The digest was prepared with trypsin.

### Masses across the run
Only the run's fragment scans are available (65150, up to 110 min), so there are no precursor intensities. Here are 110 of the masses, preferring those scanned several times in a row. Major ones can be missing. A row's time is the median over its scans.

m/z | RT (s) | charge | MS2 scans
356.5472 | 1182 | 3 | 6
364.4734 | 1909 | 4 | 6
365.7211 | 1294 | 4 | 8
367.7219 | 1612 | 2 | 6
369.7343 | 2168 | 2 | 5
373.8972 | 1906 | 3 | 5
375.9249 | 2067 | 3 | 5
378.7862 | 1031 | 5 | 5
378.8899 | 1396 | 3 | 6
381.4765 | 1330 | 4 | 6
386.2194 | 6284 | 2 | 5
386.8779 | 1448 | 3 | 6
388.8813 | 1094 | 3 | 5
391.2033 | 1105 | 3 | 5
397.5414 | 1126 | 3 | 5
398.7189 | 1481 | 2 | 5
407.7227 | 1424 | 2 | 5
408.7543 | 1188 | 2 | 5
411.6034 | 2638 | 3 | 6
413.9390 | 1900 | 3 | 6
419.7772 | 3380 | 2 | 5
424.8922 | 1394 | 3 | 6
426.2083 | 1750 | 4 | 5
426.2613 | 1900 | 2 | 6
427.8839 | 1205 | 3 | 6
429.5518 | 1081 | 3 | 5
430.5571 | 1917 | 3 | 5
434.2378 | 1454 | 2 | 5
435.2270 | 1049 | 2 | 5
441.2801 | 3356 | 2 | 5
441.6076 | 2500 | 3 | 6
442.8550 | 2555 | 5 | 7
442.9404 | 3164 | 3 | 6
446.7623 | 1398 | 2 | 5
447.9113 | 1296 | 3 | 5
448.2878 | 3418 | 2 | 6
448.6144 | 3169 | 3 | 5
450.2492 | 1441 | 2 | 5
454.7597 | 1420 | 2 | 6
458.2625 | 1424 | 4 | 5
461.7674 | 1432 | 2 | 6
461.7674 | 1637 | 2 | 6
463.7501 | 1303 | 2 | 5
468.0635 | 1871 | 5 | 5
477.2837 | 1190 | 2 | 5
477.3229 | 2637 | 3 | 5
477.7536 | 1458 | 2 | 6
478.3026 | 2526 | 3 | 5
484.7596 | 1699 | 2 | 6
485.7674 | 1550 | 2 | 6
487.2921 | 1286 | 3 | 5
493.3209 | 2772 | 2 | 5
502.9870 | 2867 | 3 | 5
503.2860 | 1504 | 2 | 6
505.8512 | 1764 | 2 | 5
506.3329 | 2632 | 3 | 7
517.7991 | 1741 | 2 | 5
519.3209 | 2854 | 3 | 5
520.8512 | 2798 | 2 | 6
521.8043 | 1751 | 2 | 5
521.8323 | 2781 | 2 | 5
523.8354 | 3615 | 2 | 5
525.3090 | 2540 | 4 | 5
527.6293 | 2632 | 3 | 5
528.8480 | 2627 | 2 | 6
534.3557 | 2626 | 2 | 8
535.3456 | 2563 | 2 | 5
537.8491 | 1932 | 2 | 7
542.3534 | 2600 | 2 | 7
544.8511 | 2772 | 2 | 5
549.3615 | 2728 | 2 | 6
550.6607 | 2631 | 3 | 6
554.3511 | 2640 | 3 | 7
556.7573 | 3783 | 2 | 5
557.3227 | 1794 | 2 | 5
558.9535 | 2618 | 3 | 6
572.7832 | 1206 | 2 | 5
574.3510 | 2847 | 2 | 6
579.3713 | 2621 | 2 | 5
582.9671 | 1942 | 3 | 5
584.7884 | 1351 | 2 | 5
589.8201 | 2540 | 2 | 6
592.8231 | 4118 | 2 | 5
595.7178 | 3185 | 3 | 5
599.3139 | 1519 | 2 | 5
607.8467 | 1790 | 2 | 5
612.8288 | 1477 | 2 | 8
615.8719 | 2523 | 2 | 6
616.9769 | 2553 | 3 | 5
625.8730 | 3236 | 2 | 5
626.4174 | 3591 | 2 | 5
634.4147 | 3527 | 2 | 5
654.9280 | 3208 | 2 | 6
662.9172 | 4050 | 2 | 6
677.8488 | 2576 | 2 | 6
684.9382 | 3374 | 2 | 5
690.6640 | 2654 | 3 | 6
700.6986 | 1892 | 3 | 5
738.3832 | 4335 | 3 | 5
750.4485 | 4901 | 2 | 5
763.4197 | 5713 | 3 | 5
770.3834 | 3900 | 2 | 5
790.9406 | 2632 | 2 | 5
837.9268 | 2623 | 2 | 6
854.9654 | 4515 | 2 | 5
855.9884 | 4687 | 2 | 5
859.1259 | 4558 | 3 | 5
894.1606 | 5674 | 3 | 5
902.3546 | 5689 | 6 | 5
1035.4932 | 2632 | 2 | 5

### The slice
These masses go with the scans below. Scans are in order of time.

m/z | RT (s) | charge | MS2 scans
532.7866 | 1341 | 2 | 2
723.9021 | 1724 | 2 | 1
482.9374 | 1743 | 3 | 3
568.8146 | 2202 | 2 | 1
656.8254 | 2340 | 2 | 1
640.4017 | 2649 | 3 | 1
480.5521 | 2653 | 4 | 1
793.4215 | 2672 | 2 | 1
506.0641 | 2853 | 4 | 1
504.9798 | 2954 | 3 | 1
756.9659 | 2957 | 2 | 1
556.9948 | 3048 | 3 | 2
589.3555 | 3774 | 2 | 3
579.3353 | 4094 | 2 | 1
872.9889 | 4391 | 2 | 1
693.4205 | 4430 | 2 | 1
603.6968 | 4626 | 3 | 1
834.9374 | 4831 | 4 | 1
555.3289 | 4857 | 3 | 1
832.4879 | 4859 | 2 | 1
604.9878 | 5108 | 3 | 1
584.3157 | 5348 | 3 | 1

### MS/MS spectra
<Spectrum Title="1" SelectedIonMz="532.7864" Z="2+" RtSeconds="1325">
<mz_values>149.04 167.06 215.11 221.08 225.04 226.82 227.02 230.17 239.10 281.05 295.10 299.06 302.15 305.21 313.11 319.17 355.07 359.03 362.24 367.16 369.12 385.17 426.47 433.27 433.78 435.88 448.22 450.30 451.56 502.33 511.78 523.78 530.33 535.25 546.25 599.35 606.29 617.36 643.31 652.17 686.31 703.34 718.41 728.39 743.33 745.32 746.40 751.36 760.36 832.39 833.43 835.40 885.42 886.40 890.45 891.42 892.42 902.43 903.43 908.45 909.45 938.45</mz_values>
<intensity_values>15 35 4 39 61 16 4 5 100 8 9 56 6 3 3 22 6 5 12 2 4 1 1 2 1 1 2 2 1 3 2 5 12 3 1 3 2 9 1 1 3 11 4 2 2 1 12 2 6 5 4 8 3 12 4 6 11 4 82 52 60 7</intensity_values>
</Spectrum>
Best match: (+304.21)-GPASESGR
Estimated confidence: high, 99%
Could also be: -
Identified fragments: 319.17 = y(3), 448.22 = y(4), 535.25 = y(5), 606.29 = y(6), 703.34 = y(7), 362.24 = b(1), 530.33 = b(3), 617.36 = b(4), 746.40 = b(5), 833.43 = b(6), 890.45 = b(7), 215.11 = y(2)-NH3, 302.15 = y(3)-NH3, 686.31 = y(7)-NH3, 599.35 = b(4)-H2O, 728.39 = b(5)-H2O, 502.33 = a(3), 718.41 = a(5), 523.78 = p-H2O 2+, 305.21 = whole tag

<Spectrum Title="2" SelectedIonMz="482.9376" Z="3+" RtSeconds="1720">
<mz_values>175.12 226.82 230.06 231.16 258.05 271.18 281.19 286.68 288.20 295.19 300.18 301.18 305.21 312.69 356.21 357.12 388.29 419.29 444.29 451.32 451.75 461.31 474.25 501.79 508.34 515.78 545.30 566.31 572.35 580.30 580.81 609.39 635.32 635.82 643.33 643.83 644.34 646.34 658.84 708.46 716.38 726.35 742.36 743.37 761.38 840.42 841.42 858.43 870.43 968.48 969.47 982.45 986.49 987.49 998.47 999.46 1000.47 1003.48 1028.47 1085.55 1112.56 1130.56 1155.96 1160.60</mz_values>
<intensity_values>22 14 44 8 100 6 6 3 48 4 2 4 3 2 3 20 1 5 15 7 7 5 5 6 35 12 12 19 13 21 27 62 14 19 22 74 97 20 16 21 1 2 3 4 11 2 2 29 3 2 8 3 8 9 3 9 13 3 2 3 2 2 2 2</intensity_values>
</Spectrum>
Best match: (+304.21)-RQPSEQELR
Estimated confidence: high, 99%
Could also be: -
Identified fragments: 175.12 = y(1), 288.20 = y(2), 545.30 = y(4), 761.38 = y(6), 858.43 = y(7), 986.49 = y(8), 461.31 = b(1), 231.16 = b(1) 2+, 295.19 = b(2) 2+, 451.75 = b(5) 2+, 515.78 = b(6) 2+, 580.30 = b(7) 2+, 271.18 = y(2)-NH3, 743.37 = y(6)-H2O, 840.42 = y(7)-H2O, 968.48 = y(8)-H2O, 969.47 = y(8)-NH3, 572.35 = b(2)-NH3, 286.68 = b(2)-NH3 2+, 305.21 = whole tag, 580.81 = b(7) 2+ iso1, 987.49 = y(8) iso1

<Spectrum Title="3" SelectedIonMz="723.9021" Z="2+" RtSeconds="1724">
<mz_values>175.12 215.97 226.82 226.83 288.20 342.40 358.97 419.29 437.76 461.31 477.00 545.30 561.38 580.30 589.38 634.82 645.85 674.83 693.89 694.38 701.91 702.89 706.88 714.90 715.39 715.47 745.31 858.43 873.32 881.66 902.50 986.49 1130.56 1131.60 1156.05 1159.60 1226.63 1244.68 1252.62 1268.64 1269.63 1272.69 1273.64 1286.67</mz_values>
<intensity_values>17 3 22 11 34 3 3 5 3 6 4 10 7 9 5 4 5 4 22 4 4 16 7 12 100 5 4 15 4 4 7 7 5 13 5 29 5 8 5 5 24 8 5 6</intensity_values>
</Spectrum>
Same neutral mass as scan 2, at another charge and at about the same time. Shared peaks include scan 2's b(1), b(7) 2+, y(1), y(2), y(4), y(7) and y(8).
Best match: (+304.21)-RQPSEQELR
Estimated confidence: fairly high, 95%
Could also be: -
Identified fragments: 175.12 = y(1), 288.20 = y(2), 545.30 = y(4), 858.43 = y(7), 986.49 = y(8), 461.31 = b(1), 589.38 = b(2), 902.50 = b(5), 1159.60 = b(7), 580.30 = b(7) 2+, 1272.69 = b(8), 561.38 = a(2), 1131.60 = a(7), 714.90 = p-H2O 2+, 715.39 = p-NH3 2+

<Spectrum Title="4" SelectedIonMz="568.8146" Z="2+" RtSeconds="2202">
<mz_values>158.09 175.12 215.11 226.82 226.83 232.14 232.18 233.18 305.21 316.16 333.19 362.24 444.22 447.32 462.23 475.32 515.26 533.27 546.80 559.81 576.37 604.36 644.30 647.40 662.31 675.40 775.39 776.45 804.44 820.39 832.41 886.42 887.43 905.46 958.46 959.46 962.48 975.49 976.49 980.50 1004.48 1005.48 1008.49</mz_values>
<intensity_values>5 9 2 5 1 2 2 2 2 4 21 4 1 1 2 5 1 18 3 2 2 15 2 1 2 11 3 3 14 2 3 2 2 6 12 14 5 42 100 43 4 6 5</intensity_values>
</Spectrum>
Best match: (+304.21)-GLEAETGR
Estimated confidence: high, 99%
Could also be: -
Identified fragments: 175.12 = y(1), 232.14 = y(2), 333.19 = y(3), 462.23 = y(4), 533.27 = y(5), 662.31 = y(6), 775.39 = y(7), 362.24 = b(1), 475.32 = b(2), 604.36 = b(3), 675.40 = b(4), 804.44 = b(5), 158.09 = y(1)-NH3, 215.11 = y(2)-NH3, 316.16 = y(3)-NH3, 444.22 = y(4)-H2O, 515.26 = y(5)-H2O, 644.30 = y(6)-H2O, 447.32 = a(2), 576.37 = a(3), 647.40 = a(4), 776.45 = a(5), 559.81 = p-H2O 2+, 305.21 = whole tag

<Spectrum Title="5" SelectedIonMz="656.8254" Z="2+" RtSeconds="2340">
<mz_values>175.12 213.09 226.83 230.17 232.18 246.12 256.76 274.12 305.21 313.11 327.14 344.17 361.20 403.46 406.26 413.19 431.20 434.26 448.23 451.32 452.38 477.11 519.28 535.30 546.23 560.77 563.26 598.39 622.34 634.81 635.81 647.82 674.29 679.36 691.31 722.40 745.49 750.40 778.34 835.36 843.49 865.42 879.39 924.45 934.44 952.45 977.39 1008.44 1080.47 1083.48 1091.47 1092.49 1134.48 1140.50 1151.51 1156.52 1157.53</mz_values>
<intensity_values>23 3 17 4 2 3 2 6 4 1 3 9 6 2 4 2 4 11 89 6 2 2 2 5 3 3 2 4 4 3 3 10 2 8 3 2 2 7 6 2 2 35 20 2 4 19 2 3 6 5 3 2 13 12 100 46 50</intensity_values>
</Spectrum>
Best match: (+304.21)-ETSGADSWR
Estimated confidence: high, 99%
Could also be: -
Identified fragments: 175.12 = y(1), 361.20 = y(2), 448.23 = y(3), 563.26 = y(4), 691.31 = y(6), 778.34 = y(7), 879.39 = y(8), 434.26 = b(1), 535.30 = b(2), 622.34 = b(3), 679.36 = b(4), 750.40 = b(5), 865.42 = b(6), 952.45 = b(7), 344.17 = y(2)-NH3, 431.20 = y(3)-NH3, 546.23 = y(4)-NH3, 674.29 = y(6)-NH3, 934.44 = b(7)-H2O, 406.26 = a(1), 722.40 = a(5), 924.45 = a(7), 647.82 = p-H2O 2+, 246.12 = int(SW-CO), 274.12 = int(SW), 305.21 = whole tag

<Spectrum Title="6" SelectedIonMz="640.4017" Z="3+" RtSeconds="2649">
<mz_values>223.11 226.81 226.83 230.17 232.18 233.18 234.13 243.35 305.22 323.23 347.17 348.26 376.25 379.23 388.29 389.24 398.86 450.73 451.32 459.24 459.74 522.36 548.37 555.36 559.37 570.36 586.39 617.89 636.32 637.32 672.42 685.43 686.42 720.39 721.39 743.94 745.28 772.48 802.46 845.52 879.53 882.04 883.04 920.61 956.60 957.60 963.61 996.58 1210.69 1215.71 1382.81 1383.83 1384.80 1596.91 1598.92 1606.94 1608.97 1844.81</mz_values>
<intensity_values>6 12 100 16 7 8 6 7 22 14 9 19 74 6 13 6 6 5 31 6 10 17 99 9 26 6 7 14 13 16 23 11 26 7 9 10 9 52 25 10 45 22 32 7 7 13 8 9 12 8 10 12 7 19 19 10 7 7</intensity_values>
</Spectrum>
Best match: (+304.21)-APLTDK(+304.21)HPK(+304.21)
Estimated confidence: high, 99%
Could also be: -
Identified fragments: 451.32 = y(1), 548.37 = y(2), 685.43 = y(3), 559.37 = y(4) 2+, 772.48 = y(8) 2+, 376.25 = b(1), 586.39 = b(3), 802.46 = b(5), 617.89 = b(6) 2+, 686.42 = b(7) 2+, 348.26 = a(1), 996.58 = int(PLTDK(+304.21)H), 305.22 = whole tag

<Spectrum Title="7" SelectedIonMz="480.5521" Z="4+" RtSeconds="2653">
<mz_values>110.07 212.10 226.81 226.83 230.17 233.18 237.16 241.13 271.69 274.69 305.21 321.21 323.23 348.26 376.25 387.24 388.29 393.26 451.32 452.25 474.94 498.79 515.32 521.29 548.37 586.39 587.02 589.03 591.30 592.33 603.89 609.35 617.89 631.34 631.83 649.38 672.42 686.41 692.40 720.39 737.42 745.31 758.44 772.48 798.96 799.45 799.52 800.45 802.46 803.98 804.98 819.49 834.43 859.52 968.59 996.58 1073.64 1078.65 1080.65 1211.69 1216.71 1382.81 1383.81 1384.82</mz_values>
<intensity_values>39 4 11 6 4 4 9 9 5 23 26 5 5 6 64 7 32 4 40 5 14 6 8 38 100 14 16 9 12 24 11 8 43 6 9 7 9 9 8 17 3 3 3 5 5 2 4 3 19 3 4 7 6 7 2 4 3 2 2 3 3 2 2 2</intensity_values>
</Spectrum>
The same neutral mass as scan 6, in a different charge state and at about the same time. Shared peaks include scan 6's b(1), b(3), b(5), b(6) 2+, b(7) 2+, y(1), y(2) and y(8) 2+.
Best match: (+304.21)-APLTDK(+304.21)HPK(+304.21)
Estimated confidence: high, 99%
Could also be: -
Identified fragments: 451.32 = y(1), 548.37 = y(2), 274.69 = y(2) 2+, 772.48 = y(8) 2+, 515.32 = y(8) 3+, 376.25 = b(1), 586.39 = b(3), 802.46 = b(5), 617.89 = b(6) 2+, 686.41 = b(7) 2+, 348.26 = a(1), 649.38 = int(TDK(+304.21)), 859.52 = int(PLTDK(+304.21)), 996.58 = int(PLTDK(+304.21)H), 110.07 = H immonium, 305.21 = whole tag

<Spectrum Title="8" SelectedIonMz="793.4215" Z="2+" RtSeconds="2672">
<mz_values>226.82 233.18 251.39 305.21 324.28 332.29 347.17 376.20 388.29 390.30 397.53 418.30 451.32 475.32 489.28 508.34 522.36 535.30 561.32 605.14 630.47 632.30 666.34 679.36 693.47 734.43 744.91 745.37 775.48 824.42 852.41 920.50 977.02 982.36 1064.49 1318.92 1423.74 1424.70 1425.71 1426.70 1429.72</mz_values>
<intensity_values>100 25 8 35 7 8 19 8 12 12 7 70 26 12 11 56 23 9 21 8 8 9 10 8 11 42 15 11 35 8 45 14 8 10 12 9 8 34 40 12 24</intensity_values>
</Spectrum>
Best match: (+304.21)-TEMGEPDAK(+304.21)
Estimated confidence: high, 98%
Could also be: -
Identified fragments: 451.32 = y(1), 522.36 = y(2), 734.43 = y(4), 920.50 = y(6), 535.30 = b(2), 666.34 = b(3), 852.41 = b(5), 1064.49 = b(7), 824.42 = a(5), 305.21 = whole tag

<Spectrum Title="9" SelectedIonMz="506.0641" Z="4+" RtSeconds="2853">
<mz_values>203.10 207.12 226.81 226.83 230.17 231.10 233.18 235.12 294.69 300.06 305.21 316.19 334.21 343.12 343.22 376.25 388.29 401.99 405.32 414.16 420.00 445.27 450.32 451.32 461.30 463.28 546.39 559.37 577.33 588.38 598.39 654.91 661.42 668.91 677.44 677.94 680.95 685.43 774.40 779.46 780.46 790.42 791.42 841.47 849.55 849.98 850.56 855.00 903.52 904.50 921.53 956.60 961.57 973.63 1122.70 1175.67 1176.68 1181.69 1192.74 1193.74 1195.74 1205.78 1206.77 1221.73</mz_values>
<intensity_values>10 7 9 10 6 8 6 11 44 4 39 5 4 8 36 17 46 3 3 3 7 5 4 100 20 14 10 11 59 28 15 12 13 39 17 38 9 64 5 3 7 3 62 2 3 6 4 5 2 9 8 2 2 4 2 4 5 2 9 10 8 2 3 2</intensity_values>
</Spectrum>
Best match: (+304.21)-ASNVDLK(+304.21)PHK(+304.21)
Estimated confidence: high, 99%
Could also be: -
Identified fragments: 451.32 = y(1), 588.38 = y(2), 294.69 = y(2) 2+, 685.43 = y(3), 343.22 = y(3) 2+, 559.37 = y(4) 2+, 376.25 = b(1), 463.28 = b(2), 577.33 = b(3), 791.42 = b(5), 904.50 = b(6), 668.91 = b(7) 2+, 445.27 = b(2)-H2O, 774.40 = b(5)-NH3, 207.12 = int(PH-CO), 235.12 = int(PH), 546.39 = int(LK(+304.21)), 661.42 = int(DLK(+304.21)), 305.21 = whole tag

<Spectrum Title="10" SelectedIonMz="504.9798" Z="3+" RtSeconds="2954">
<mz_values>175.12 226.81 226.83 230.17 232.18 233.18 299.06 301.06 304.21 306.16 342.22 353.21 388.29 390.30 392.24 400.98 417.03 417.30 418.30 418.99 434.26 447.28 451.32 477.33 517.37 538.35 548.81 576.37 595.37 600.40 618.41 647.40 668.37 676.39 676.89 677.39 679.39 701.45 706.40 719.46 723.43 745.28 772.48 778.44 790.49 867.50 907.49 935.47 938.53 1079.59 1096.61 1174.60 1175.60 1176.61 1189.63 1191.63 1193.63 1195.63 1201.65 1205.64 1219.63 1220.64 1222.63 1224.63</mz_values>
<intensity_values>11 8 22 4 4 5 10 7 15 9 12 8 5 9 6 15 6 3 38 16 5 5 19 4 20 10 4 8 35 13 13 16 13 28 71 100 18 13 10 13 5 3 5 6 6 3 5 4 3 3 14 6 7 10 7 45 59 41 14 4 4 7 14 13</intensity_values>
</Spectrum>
Best match: (+304.21)-IVTTAQGSK(+304.21)
Estimated confidence: high, 99%
Could also be: -
Identified fragments: 451.32 = y(1), 538.35 = y(2), 595.37 = y(3), 723.43 = y(4), 418.30 = b(1), 517.37 = b(2), 618.41 = b(3), 719.46 = b(4), 790.49 = b(5), 706.40 = y(4)-NH3, 353.21 = y(4)-H2O 2+, 600.40 = b(3)-H2O, 701.45 = b(4)-H2O, 772.48 = b(5)-H2O, 390.30 = a(1)

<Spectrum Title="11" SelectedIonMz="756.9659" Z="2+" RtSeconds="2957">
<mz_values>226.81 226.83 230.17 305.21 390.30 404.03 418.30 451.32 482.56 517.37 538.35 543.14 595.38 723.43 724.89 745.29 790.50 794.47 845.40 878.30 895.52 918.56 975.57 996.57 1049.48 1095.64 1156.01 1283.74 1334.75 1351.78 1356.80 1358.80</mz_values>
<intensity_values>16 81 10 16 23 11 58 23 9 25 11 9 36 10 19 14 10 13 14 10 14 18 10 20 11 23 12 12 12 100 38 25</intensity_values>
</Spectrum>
The same neutral mass as scan 10, in a different charge state and at about the same time. Recurring here: scan 10's b(1), b(2), b(5), y(1), y(2), y(3) and y(4).
Best match: (+304.21)-IVTTAQGSK(+304.21)
Estimated confidence: high, 99%
Could also be: -
Identified fragments: 451.32 = y(1), 538.35 = y(2), 595.38 = y(3), 723.43 = y(4), 794.47 = y(5), 895.52 = y(6), 996.57 = y(7), 1095.64 = y(8), 418.30 = b(1), 517.37 = b(2), 790.50 = b(5), 918.56 = b(6), 975.57 = b(7), 390.30 = a(1), 305.21 = whole tag

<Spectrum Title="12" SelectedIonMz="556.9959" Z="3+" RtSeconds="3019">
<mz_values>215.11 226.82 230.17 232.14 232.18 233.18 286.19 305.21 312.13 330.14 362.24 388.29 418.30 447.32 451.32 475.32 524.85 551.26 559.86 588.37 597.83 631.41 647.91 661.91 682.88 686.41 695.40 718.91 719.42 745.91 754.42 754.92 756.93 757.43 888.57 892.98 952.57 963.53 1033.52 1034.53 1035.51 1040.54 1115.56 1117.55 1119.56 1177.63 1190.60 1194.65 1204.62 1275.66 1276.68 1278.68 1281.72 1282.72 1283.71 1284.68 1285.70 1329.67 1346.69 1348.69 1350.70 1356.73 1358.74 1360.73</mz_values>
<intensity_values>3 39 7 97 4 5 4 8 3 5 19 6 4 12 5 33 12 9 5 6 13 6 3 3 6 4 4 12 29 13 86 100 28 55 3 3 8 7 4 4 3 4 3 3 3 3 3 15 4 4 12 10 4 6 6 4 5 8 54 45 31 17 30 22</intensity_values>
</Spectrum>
Best match: (+304.21)-GLPNK(+304.21)GFDGR
Estimated confidence: high, 99%
Could also be: -
Identified fragments: 232.14 = y(2), 551.26 = y(5), 1194.65 = y(8), 597.83 = y(8) 2+, 362.24 = b(1), 475.32 = b(2), 686.41 = b(4), 559.86 = b(5) 2+, 588.37 = b(6) 2+, 661.91 = b(7) 2+, 719.42 = b(8) 2+, 215.11 = y(2)-NH3, 330.14 = y(3)-NH3, 1177.63 = y(8)-NH3, 447.32 = a(2), 963.53 = int(PNK(+304.21)GFD), 305.21 = whole tag

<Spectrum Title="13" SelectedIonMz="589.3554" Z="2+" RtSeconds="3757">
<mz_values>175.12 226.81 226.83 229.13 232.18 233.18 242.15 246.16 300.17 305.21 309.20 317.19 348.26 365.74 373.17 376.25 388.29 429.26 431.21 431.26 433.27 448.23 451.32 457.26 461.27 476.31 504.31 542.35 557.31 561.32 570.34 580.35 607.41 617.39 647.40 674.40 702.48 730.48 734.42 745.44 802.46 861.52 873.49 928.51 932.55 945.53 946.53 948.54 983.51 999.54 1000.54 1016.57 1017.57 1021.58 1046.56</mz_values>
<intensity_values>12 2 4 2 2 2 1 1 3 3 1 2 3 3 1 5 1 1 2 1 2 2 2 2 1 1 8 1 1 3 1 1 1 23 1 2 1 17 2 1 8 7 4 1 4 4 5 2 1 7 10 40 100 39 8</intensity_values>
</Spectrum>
Best match: (+304.21)-AGALIMAAR
Estimated confidence: high, 99%
Could also be: -
Identified fragments: 175.12 = y(1), 246.16 = y(2), 317.19 = y(3), 448.23 = y(4), 561.32 = y(5), 674.40 = y(6), 745.44 = y(7), 802.46 = y(8), 376.25 = b(1), 433.27 = b(2), 504.31 = b(3), 617.39 = b(4), 730.48 = b(5), 861.52 = b(6), 932.55 = b(7), 229.13 = y(2)-NH3, 300.17 = y(3)-NH3, 431.21 = y(4)-NH3, 348.26 = a(1), 476.31 = a(3), 702.48 = a(5), 580.35 = p-H2O 2+, 242.15 = int(GAL), 305.21 = whole tag

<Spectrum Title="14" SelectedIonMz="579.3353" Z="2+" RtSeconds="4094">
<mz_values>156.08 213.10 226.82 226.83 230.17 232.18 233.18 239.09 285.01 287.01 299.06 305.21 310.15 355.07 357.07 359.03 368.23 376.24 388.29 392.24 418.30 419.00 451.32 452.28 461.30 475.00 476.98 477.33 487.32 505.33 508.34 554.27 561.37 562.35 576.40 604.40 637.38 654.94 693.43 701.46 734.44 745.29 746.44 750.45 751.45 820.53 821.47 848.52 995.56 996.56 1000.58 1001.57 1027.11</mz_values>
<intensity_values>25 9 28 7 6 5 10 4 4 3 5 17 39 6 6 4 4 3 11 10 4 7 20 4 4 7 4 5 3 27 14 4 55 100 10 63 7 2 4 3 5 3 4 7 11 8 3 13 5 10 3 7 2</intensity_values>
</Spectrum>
Best match: (+304.21)-SLVPFPGH
Estimated confidence: high, 99%
Could also be: -
Identified fragments: 156.08 = y(1), 213.10 = y(2), 310.15 = y(3), 554.27 = y(5), 392.24 = b(1), 505.33 = b(2), 604.40 = b(3), 701.46 = b(4), 848.52 = b(5), 487.32 = b(2)-H2O, 477.33 = a(2), 576.40 = a(3), 820.53 = a(5), 305.21 = whole tag

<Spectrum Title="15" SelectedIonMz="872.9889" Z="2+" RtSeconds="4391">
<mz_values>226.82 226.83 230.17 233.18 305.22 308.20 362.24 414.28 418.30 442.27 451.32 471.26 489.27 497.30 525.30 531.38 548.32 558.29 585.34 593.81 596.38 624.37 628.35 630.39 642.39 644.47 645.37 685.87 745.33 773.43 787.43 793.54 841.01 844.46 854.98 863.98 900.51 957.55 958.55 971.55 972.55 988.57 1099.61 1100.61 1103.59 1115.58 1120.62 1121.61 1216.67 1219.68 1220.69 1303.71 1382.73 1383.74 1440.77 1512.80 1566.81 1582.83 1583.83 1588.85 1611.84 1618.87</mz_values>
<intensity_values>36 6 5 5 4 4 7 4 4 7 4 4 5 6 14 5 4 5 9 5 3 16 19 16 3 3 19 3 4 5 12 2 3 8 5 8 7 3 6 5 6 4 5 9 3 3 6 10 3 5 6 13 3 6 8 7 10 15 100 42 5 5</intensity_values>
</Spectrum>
Best match: (+304.21)-HSLMGVADALAISR
Estimated confidence: fairly high, 95%
Could also be: -
Identified fragments: 630.39 = y(6), 972.55 = y(10), 1103.59 = y(11), 1216.67 = y(12), 1303.71 = y(13), 442.27 = b(1), 642.39 = b(3), 773.43 = b(4), 1115.58 = b(8), 558.29 = b(8) 2+, 593.81 = b(9) 2+, 685.87 = b(11) 2+, 414.28 = a(1), 863.98 = p-H2O 2+, 305.22 = whole tag
Apparently also in the isolation window: (+304.21)-GYVYIAQPPLYR (2+), giving 525.30 = b(2), 548.32 = y(4), 624.37 = b(3), 645.37 = y(5), 844.46 = y(7), 900.51 = b(5), 957.55 = y(8), 971.55 = b(6), 1099.61 = b(7), 1120.62 = y(9), 1219.68 = y(10)

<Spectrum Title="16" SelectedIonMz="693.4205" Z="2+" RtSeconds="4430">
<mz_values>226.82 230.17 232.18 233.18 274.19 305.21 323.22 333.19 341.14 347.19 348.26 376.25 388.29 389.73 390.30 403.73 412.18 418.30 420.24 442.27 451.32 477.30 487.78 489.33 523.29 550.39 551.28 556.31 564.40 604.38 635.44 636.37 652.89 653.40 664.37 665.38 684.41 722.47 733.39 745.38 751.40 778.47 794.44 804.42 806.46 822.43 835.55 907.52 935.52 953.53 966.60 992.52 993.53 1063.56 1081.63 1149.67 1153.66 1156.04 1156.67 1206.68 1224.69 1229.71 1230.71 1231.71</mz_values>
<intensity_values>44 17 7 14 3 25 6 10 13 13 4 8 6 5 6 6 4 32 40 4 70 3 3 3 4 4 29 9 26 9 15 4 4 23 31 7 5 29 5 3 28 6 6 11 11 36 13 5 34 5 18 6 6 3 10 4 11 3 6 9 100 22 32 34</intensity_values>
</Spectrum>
Best match: (+304.21)-DMLSALK(+304.21)
Estimated confidence: high, 99%
Could also be: -
Identified fragments: 451.32 = y(1), 564.40 = y(2), 635.44 = y(3), 722.47 = y(4), 835.55 = y(5), 966.60 = y(6), 420.24 = b(1), 551.28 = b(2), 664.37 = b(3), 751.40 = b(4), 822.43 = b(5), 935.52 = b(6), 733.39 = b(4)-H2O, 804.42 = b(5)-H2O, 523.29 = a(2), 636.37 = a(3), 794.44 = a(5), 907.52 = a(6), 684.41 = p-H2O 2+, 305.21 = whole tag

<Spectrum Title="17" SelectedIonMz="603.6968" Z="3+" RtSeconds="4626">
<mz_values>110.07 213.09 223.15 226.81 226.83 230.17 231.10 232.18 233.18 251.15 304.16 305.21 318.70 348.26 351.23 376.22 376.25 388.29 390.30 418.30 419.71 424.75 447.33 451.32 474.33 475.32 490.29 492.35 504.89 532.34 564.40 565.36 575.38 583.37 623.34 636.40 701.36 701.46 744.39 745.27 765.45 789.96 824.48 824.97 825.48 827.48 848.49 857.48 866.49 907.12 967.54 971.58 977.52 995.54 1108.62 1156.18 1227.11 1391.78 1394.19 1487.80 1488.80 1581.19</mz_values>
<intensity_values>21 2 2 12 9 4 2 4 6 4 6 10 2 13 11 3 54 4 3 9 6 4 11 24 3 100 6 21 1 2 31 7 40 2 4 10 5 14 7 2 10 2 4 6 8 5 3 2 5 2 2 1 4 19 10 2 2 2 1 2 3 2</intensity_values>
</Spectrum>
Best match: (+304.21)-IFAETELHLK(+304.21)
Estimated confidence: high, 99%
Could also be: -
Identified fragments: 451.32 = y(1), 564.40 = y(2), 701.46 = y(3), 351.23 = y(3) 2+, 1391.78 = y(9), 418.30 = b(1), 565.36 = b(2), 636.40 = b(3), 765.45 = b(4), 866.49 = b(5), 995.54 = b(6), 1108.62 = b(7), 623.34 = b(8) 2+, 848.49 = b(5)-H2O, 977.52 = b(6)-H2O, 390.30 = a(1), 967.54 = a(6), 110.07 = H immonium, 305.21 = whole tag

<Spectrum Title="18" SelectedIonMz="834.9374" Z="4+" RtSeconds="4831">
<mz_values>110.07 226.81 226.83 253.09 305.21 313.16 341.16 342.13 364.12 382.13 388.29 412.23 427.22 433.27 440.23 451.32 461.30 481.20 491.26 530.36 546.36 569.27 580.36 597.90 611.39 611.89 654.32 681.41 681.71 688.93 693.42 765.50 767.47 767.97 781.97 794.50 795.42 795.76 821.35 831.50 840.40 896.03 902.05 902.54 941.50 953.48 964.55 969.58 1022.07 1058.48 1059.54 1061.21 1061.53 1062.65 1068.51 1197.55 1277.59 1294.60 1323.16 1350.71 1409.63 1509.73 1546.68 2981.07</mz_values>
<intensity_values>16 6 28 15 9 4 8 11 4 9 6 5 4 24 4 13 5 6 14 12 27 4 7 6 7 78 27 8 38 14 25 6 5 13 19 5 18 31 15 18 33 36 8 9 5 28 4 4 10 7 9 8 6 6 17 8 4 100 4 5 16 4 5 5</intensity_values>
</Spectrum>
Best match: (+304.21)-QIFPK(+304.21)PGWVEHDPEDIWYSTQR
Estimated confidence: high, 99%
Could also be: -
Identified fragments: 491.26 = y(4), 654.32 = y(5), 840.40 = y(6), 953.48 = y(7), 1068.51 = y(8), 1197.55 = y(9), 1294.60 = y(10), 1409.63 = y(11), 1546.68 = y(12), 433.27 = b(1), 546.36 = b(2), 693.42 = b(3), 611.89 = b(5) 2+, 688.93 = b(7) 2+, 781.97 = b(8) 2+, 831.50 = b(9) 2+, 896.03 = b(10) 2+, 964.55 = b(11) 2+, 1022.07 = b(12) 2+, 681.71 = b(12) 3+, 795.42 = b(15) 3+, 253.09 = int(HD), 341.16 = int(PGW), 342.13 = int(DPE), 364.12 = int(EHD-H2O), 382.13 = int(EHD), 440.23 = int(PGWV), 481.20 = int(VEHD), 530.36 = int(PK(+304.21)), 569.27 = int(PGWVE), 969.58 = int(PK(+304.21)PGWV), 110.07 = H immonium, 305.21 = whole tag, 795.76 = b(15) 3+ iso1

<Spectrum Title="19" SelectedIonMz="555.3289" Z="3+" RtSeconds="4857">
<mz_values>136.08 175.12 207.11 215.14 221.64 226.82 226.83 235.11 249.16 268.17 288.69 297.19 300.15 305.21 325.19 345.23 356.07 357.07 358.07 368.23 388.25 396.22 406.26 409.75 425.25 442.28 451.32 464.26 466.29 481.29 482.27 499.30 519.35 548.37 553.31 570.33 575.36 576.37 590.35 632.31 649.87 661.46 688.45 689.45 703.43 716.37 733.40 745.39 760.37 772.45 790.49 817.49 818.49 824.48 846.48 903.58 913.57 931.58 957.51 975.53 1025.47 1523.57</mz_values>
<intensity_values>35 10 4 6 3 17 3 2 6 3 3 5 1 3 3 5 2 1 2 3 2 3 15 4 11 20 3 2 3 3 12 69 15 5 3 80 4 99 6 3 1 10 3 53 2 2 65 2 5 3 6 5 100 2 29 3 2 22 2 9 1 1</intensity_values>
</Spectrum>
Best match: (+304.21)-TLGIELYAGPGLR
Estimated confidence: high, 99%
Could also be: -
Identified fragments: 175.12 = y(1), 345.23 = y(3), 442.28 = y(4), 221.64 = y(4) 2+, 499.30 = y(5), 570.33 = y(6), 733.40 = y(7), 846.48 = y(8), 975.53 = y(9), 406.26 = b(1), 519.35 = b(2), 576.37 = b(3), 689.45 = b(4), 818.49 = b(5), 931.58 = b(6), 425.25 = y(4)-NH3, 482.27 = y(5)-NH3, 553.31 = y(6)-NH3, 716.37 = y(7)-NH3, 957.51 = y(9)-H2O, 913.57 = b(6)-H2O, 548.37 = a(3), 661.46 = a(4), 790.49 = a(5), 903.58 = a(6), 207.11 = int(YA-CO), 235.11 = int(YA), 268.17 = int(PGL), 300.15 = int(GIE), 325.19 = int(GPGL), 136.08 = Y immonium, 305.21 = whole tag

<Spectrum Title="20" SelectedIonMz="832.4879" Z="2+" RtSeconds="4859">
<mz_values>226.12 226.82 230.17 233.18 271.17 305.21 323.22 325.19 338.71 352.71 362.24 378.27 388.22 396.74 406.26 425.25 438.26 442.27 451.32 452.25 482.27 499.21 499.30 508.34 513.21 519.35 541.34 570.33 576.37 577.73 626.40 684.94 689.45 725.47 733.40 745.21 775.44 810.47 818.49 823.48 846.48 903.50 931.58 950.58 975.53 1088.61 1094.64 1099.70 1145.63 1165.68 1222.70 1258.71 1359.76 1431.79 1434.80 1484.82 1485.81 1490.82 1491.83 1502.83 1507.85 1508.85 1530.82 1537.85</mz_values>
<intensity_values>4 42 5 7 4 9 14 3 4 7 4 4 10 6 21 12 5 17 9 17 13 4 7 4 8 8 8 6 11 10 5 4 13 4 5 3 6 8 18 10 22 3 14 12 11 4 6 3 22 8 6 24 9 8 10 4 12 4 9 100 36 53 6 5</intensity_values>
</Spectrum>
The same neutral mass as scan 19, in a different charge state and at about the same time. Recurring here: that scan's b(5), b(6), y(4), y(5), y(6), y(7), y(8) and y(9).
Best match: (+304.21)-TLGIELYAGPGLR
Estimated confidence: high, 99%
Could also be: -
Identified fragments: 442.27 = y(4), 499.30 = y(5), 570.33 = y(6), 733.40 = y(7), 846.48 = y(8), 975.53 = y(9), 1088.61 = y(10), 1145.63 = y(11), 1258.71 = y(12), 406.26 = b(1), 519.35 = b(2), 576.37 = b(3), 689.45 = b(4), 818.49 = b(5), 931.58 = b(6), 1094.64 = b(7), 1165.68 = b(8), 1222.70 = b(9), 271.17 = y(2)-NH3, 425.25 = y(4)-NH3, 482.27 = y(5)-NH3, 378.27 = a(1), 823.48 = p-H2O 2+, 226.12 = int(AGP), 325.19 = int(GPGL), 305.21 = whole tag

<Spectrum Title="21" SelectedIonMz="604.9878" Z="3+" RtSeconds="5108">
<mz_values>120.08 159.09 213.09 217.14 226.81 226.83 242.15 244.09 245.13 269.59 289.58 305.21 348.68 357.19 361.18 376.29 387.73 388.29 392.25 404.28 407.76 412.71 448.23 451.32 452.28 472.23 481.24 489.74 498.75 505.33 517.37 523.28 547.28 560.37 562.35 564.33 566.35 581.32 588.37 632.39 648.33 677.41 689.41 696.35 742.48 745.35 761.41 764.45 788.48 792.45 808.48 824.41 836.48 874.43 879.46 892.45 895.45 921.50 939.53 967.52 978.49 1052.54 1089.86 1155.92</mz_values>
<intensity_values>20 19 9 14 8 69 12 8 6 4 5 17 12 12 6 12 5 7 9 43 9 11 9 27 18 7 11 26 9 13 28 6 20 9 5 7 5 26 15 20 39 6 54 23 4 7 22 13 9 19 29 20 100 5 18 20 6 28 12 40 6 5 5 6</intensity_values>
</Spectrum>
Best match: (+304.21)-SITWEMLTSVGER
Estimated confidence: high, 99%
Could also be: -
Identified fragments: 361.18 = y(3), 547.28 = y(5), 648.33 = y(6), 761.41 = y(7), 892.45 = y(8), 392.25 = b(1), 505.33 = b(2), 792.45 = b(4), 921.50 = b(5), 1052.54 = b(6), 874.43 = y(8)-H2O, 588.37 = b(3)-H2O, 159.09 = W immonium, 305.21 = whole tag

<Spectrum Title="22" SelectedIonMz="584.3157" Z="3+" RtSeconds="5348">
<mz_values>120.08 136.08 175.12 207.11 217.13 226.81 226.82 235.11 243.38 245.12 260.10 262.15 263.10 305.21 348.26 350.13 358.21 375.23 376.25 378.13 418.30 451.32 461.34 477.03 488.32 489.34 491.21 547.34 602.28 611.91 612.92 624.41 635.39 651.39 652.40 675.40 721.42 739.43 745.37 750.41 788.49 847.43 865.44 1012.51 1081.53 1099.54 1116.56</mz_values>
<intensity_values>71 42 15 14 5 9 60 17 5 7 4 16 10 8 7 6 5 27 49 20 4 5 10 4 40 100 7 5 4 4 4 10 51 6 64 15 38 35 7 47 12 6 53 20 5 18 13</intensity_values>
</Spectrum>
Best match: (+304.21)-ALYSFDDFLISR
Estimated confidence: high, 99%
Could also be: -
Identified fragments: 175.12 = y(1), 262.15 = y(2), 375.23 = y(3), 488.32 = y(4), 635.39 = y(5), 750.41 = y(6), 865.44 = y(7), 1012.51 = y(8), 1099.54 = y(9), 376.25 = b(1), 489.34 = b(2), 652.40 = b(3), 739.43 = b(4), 1116.56 = b(7), 245.12 = y(2)-NH3, 358.21 = y(3)-NH3, 847.43 = y(7)-H2O, 1081.53 = y(9)-H2O, 721.42 = b(4)-H2O, 348.26 = a(1), 461.34 = a(2), 624.41 = a(3), 207.11 = int(SF-CO), 235.11 = int(SF), 263.10 = int(FD), 350.13 = int(SFD), 378.13 = int(FDD), 491.21 = int(DDFL), 120.08 = F immonium, 136.08 = Y immonium, 305.21 = whole tag

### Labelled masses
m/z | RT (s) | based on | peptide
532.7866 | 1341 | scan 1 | (+304.21)-GPASESGR
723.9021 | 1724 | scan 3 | (+304.21)-RQPSEQELR
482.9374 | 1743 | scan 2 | (+304.21)-RQPSEQELR
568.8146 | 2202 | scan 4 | (+304.21)-GLEAETGR
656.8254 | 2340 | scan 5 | (+304.21)-ETSGADSWR
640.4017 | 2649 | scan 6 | (+304.21)-APLTDK(+304.21)HPK(+304.21)
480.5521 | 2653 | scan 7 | (+304.21)-APLTDK(+304.21)HPK(+304.21)
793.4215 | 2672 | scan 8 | (+304.21)-TEMGEPDAK(+304.21)
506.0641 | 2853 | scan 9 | (+304.21)-ASNVDLK(+304.21)PHK(+304.21)
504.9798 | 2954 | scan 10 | (+304.21)-IVTTAQGSK(+304.21)
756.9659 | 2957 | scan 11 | (+304.21)-IVTTAQGSK(+304.21)
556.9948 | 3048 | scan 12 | (+304.21)-GLPNK(+304.21)GFDGR
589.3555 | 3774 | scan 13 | (+304.21)-AGALIMAAR
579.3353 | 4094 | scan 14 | (+304.21)-SLVPFPGH
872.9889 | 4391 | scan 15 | (+304.21)-HSLMGVADALAISR
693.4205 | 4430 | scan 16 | (+304.21)-DMLSALK(+304.21)
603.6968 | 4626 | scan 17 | (+304.21)-IFAETELHLK(+304.21)
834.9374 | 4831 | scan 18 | (+304.21)-QIFPK(+304.21)PGWVEHDPEDIWYSTQR
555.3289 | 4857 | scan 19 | (+304.21)-TLGIELYAGPGLR
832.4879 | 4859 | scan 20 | (+304.21)-TLGIELYAGPGLR
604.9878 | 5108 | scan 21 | (+304.21)-SITWEMLTSVGER
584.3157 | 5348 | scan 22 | (+304.21)-ALYSFDDFLISR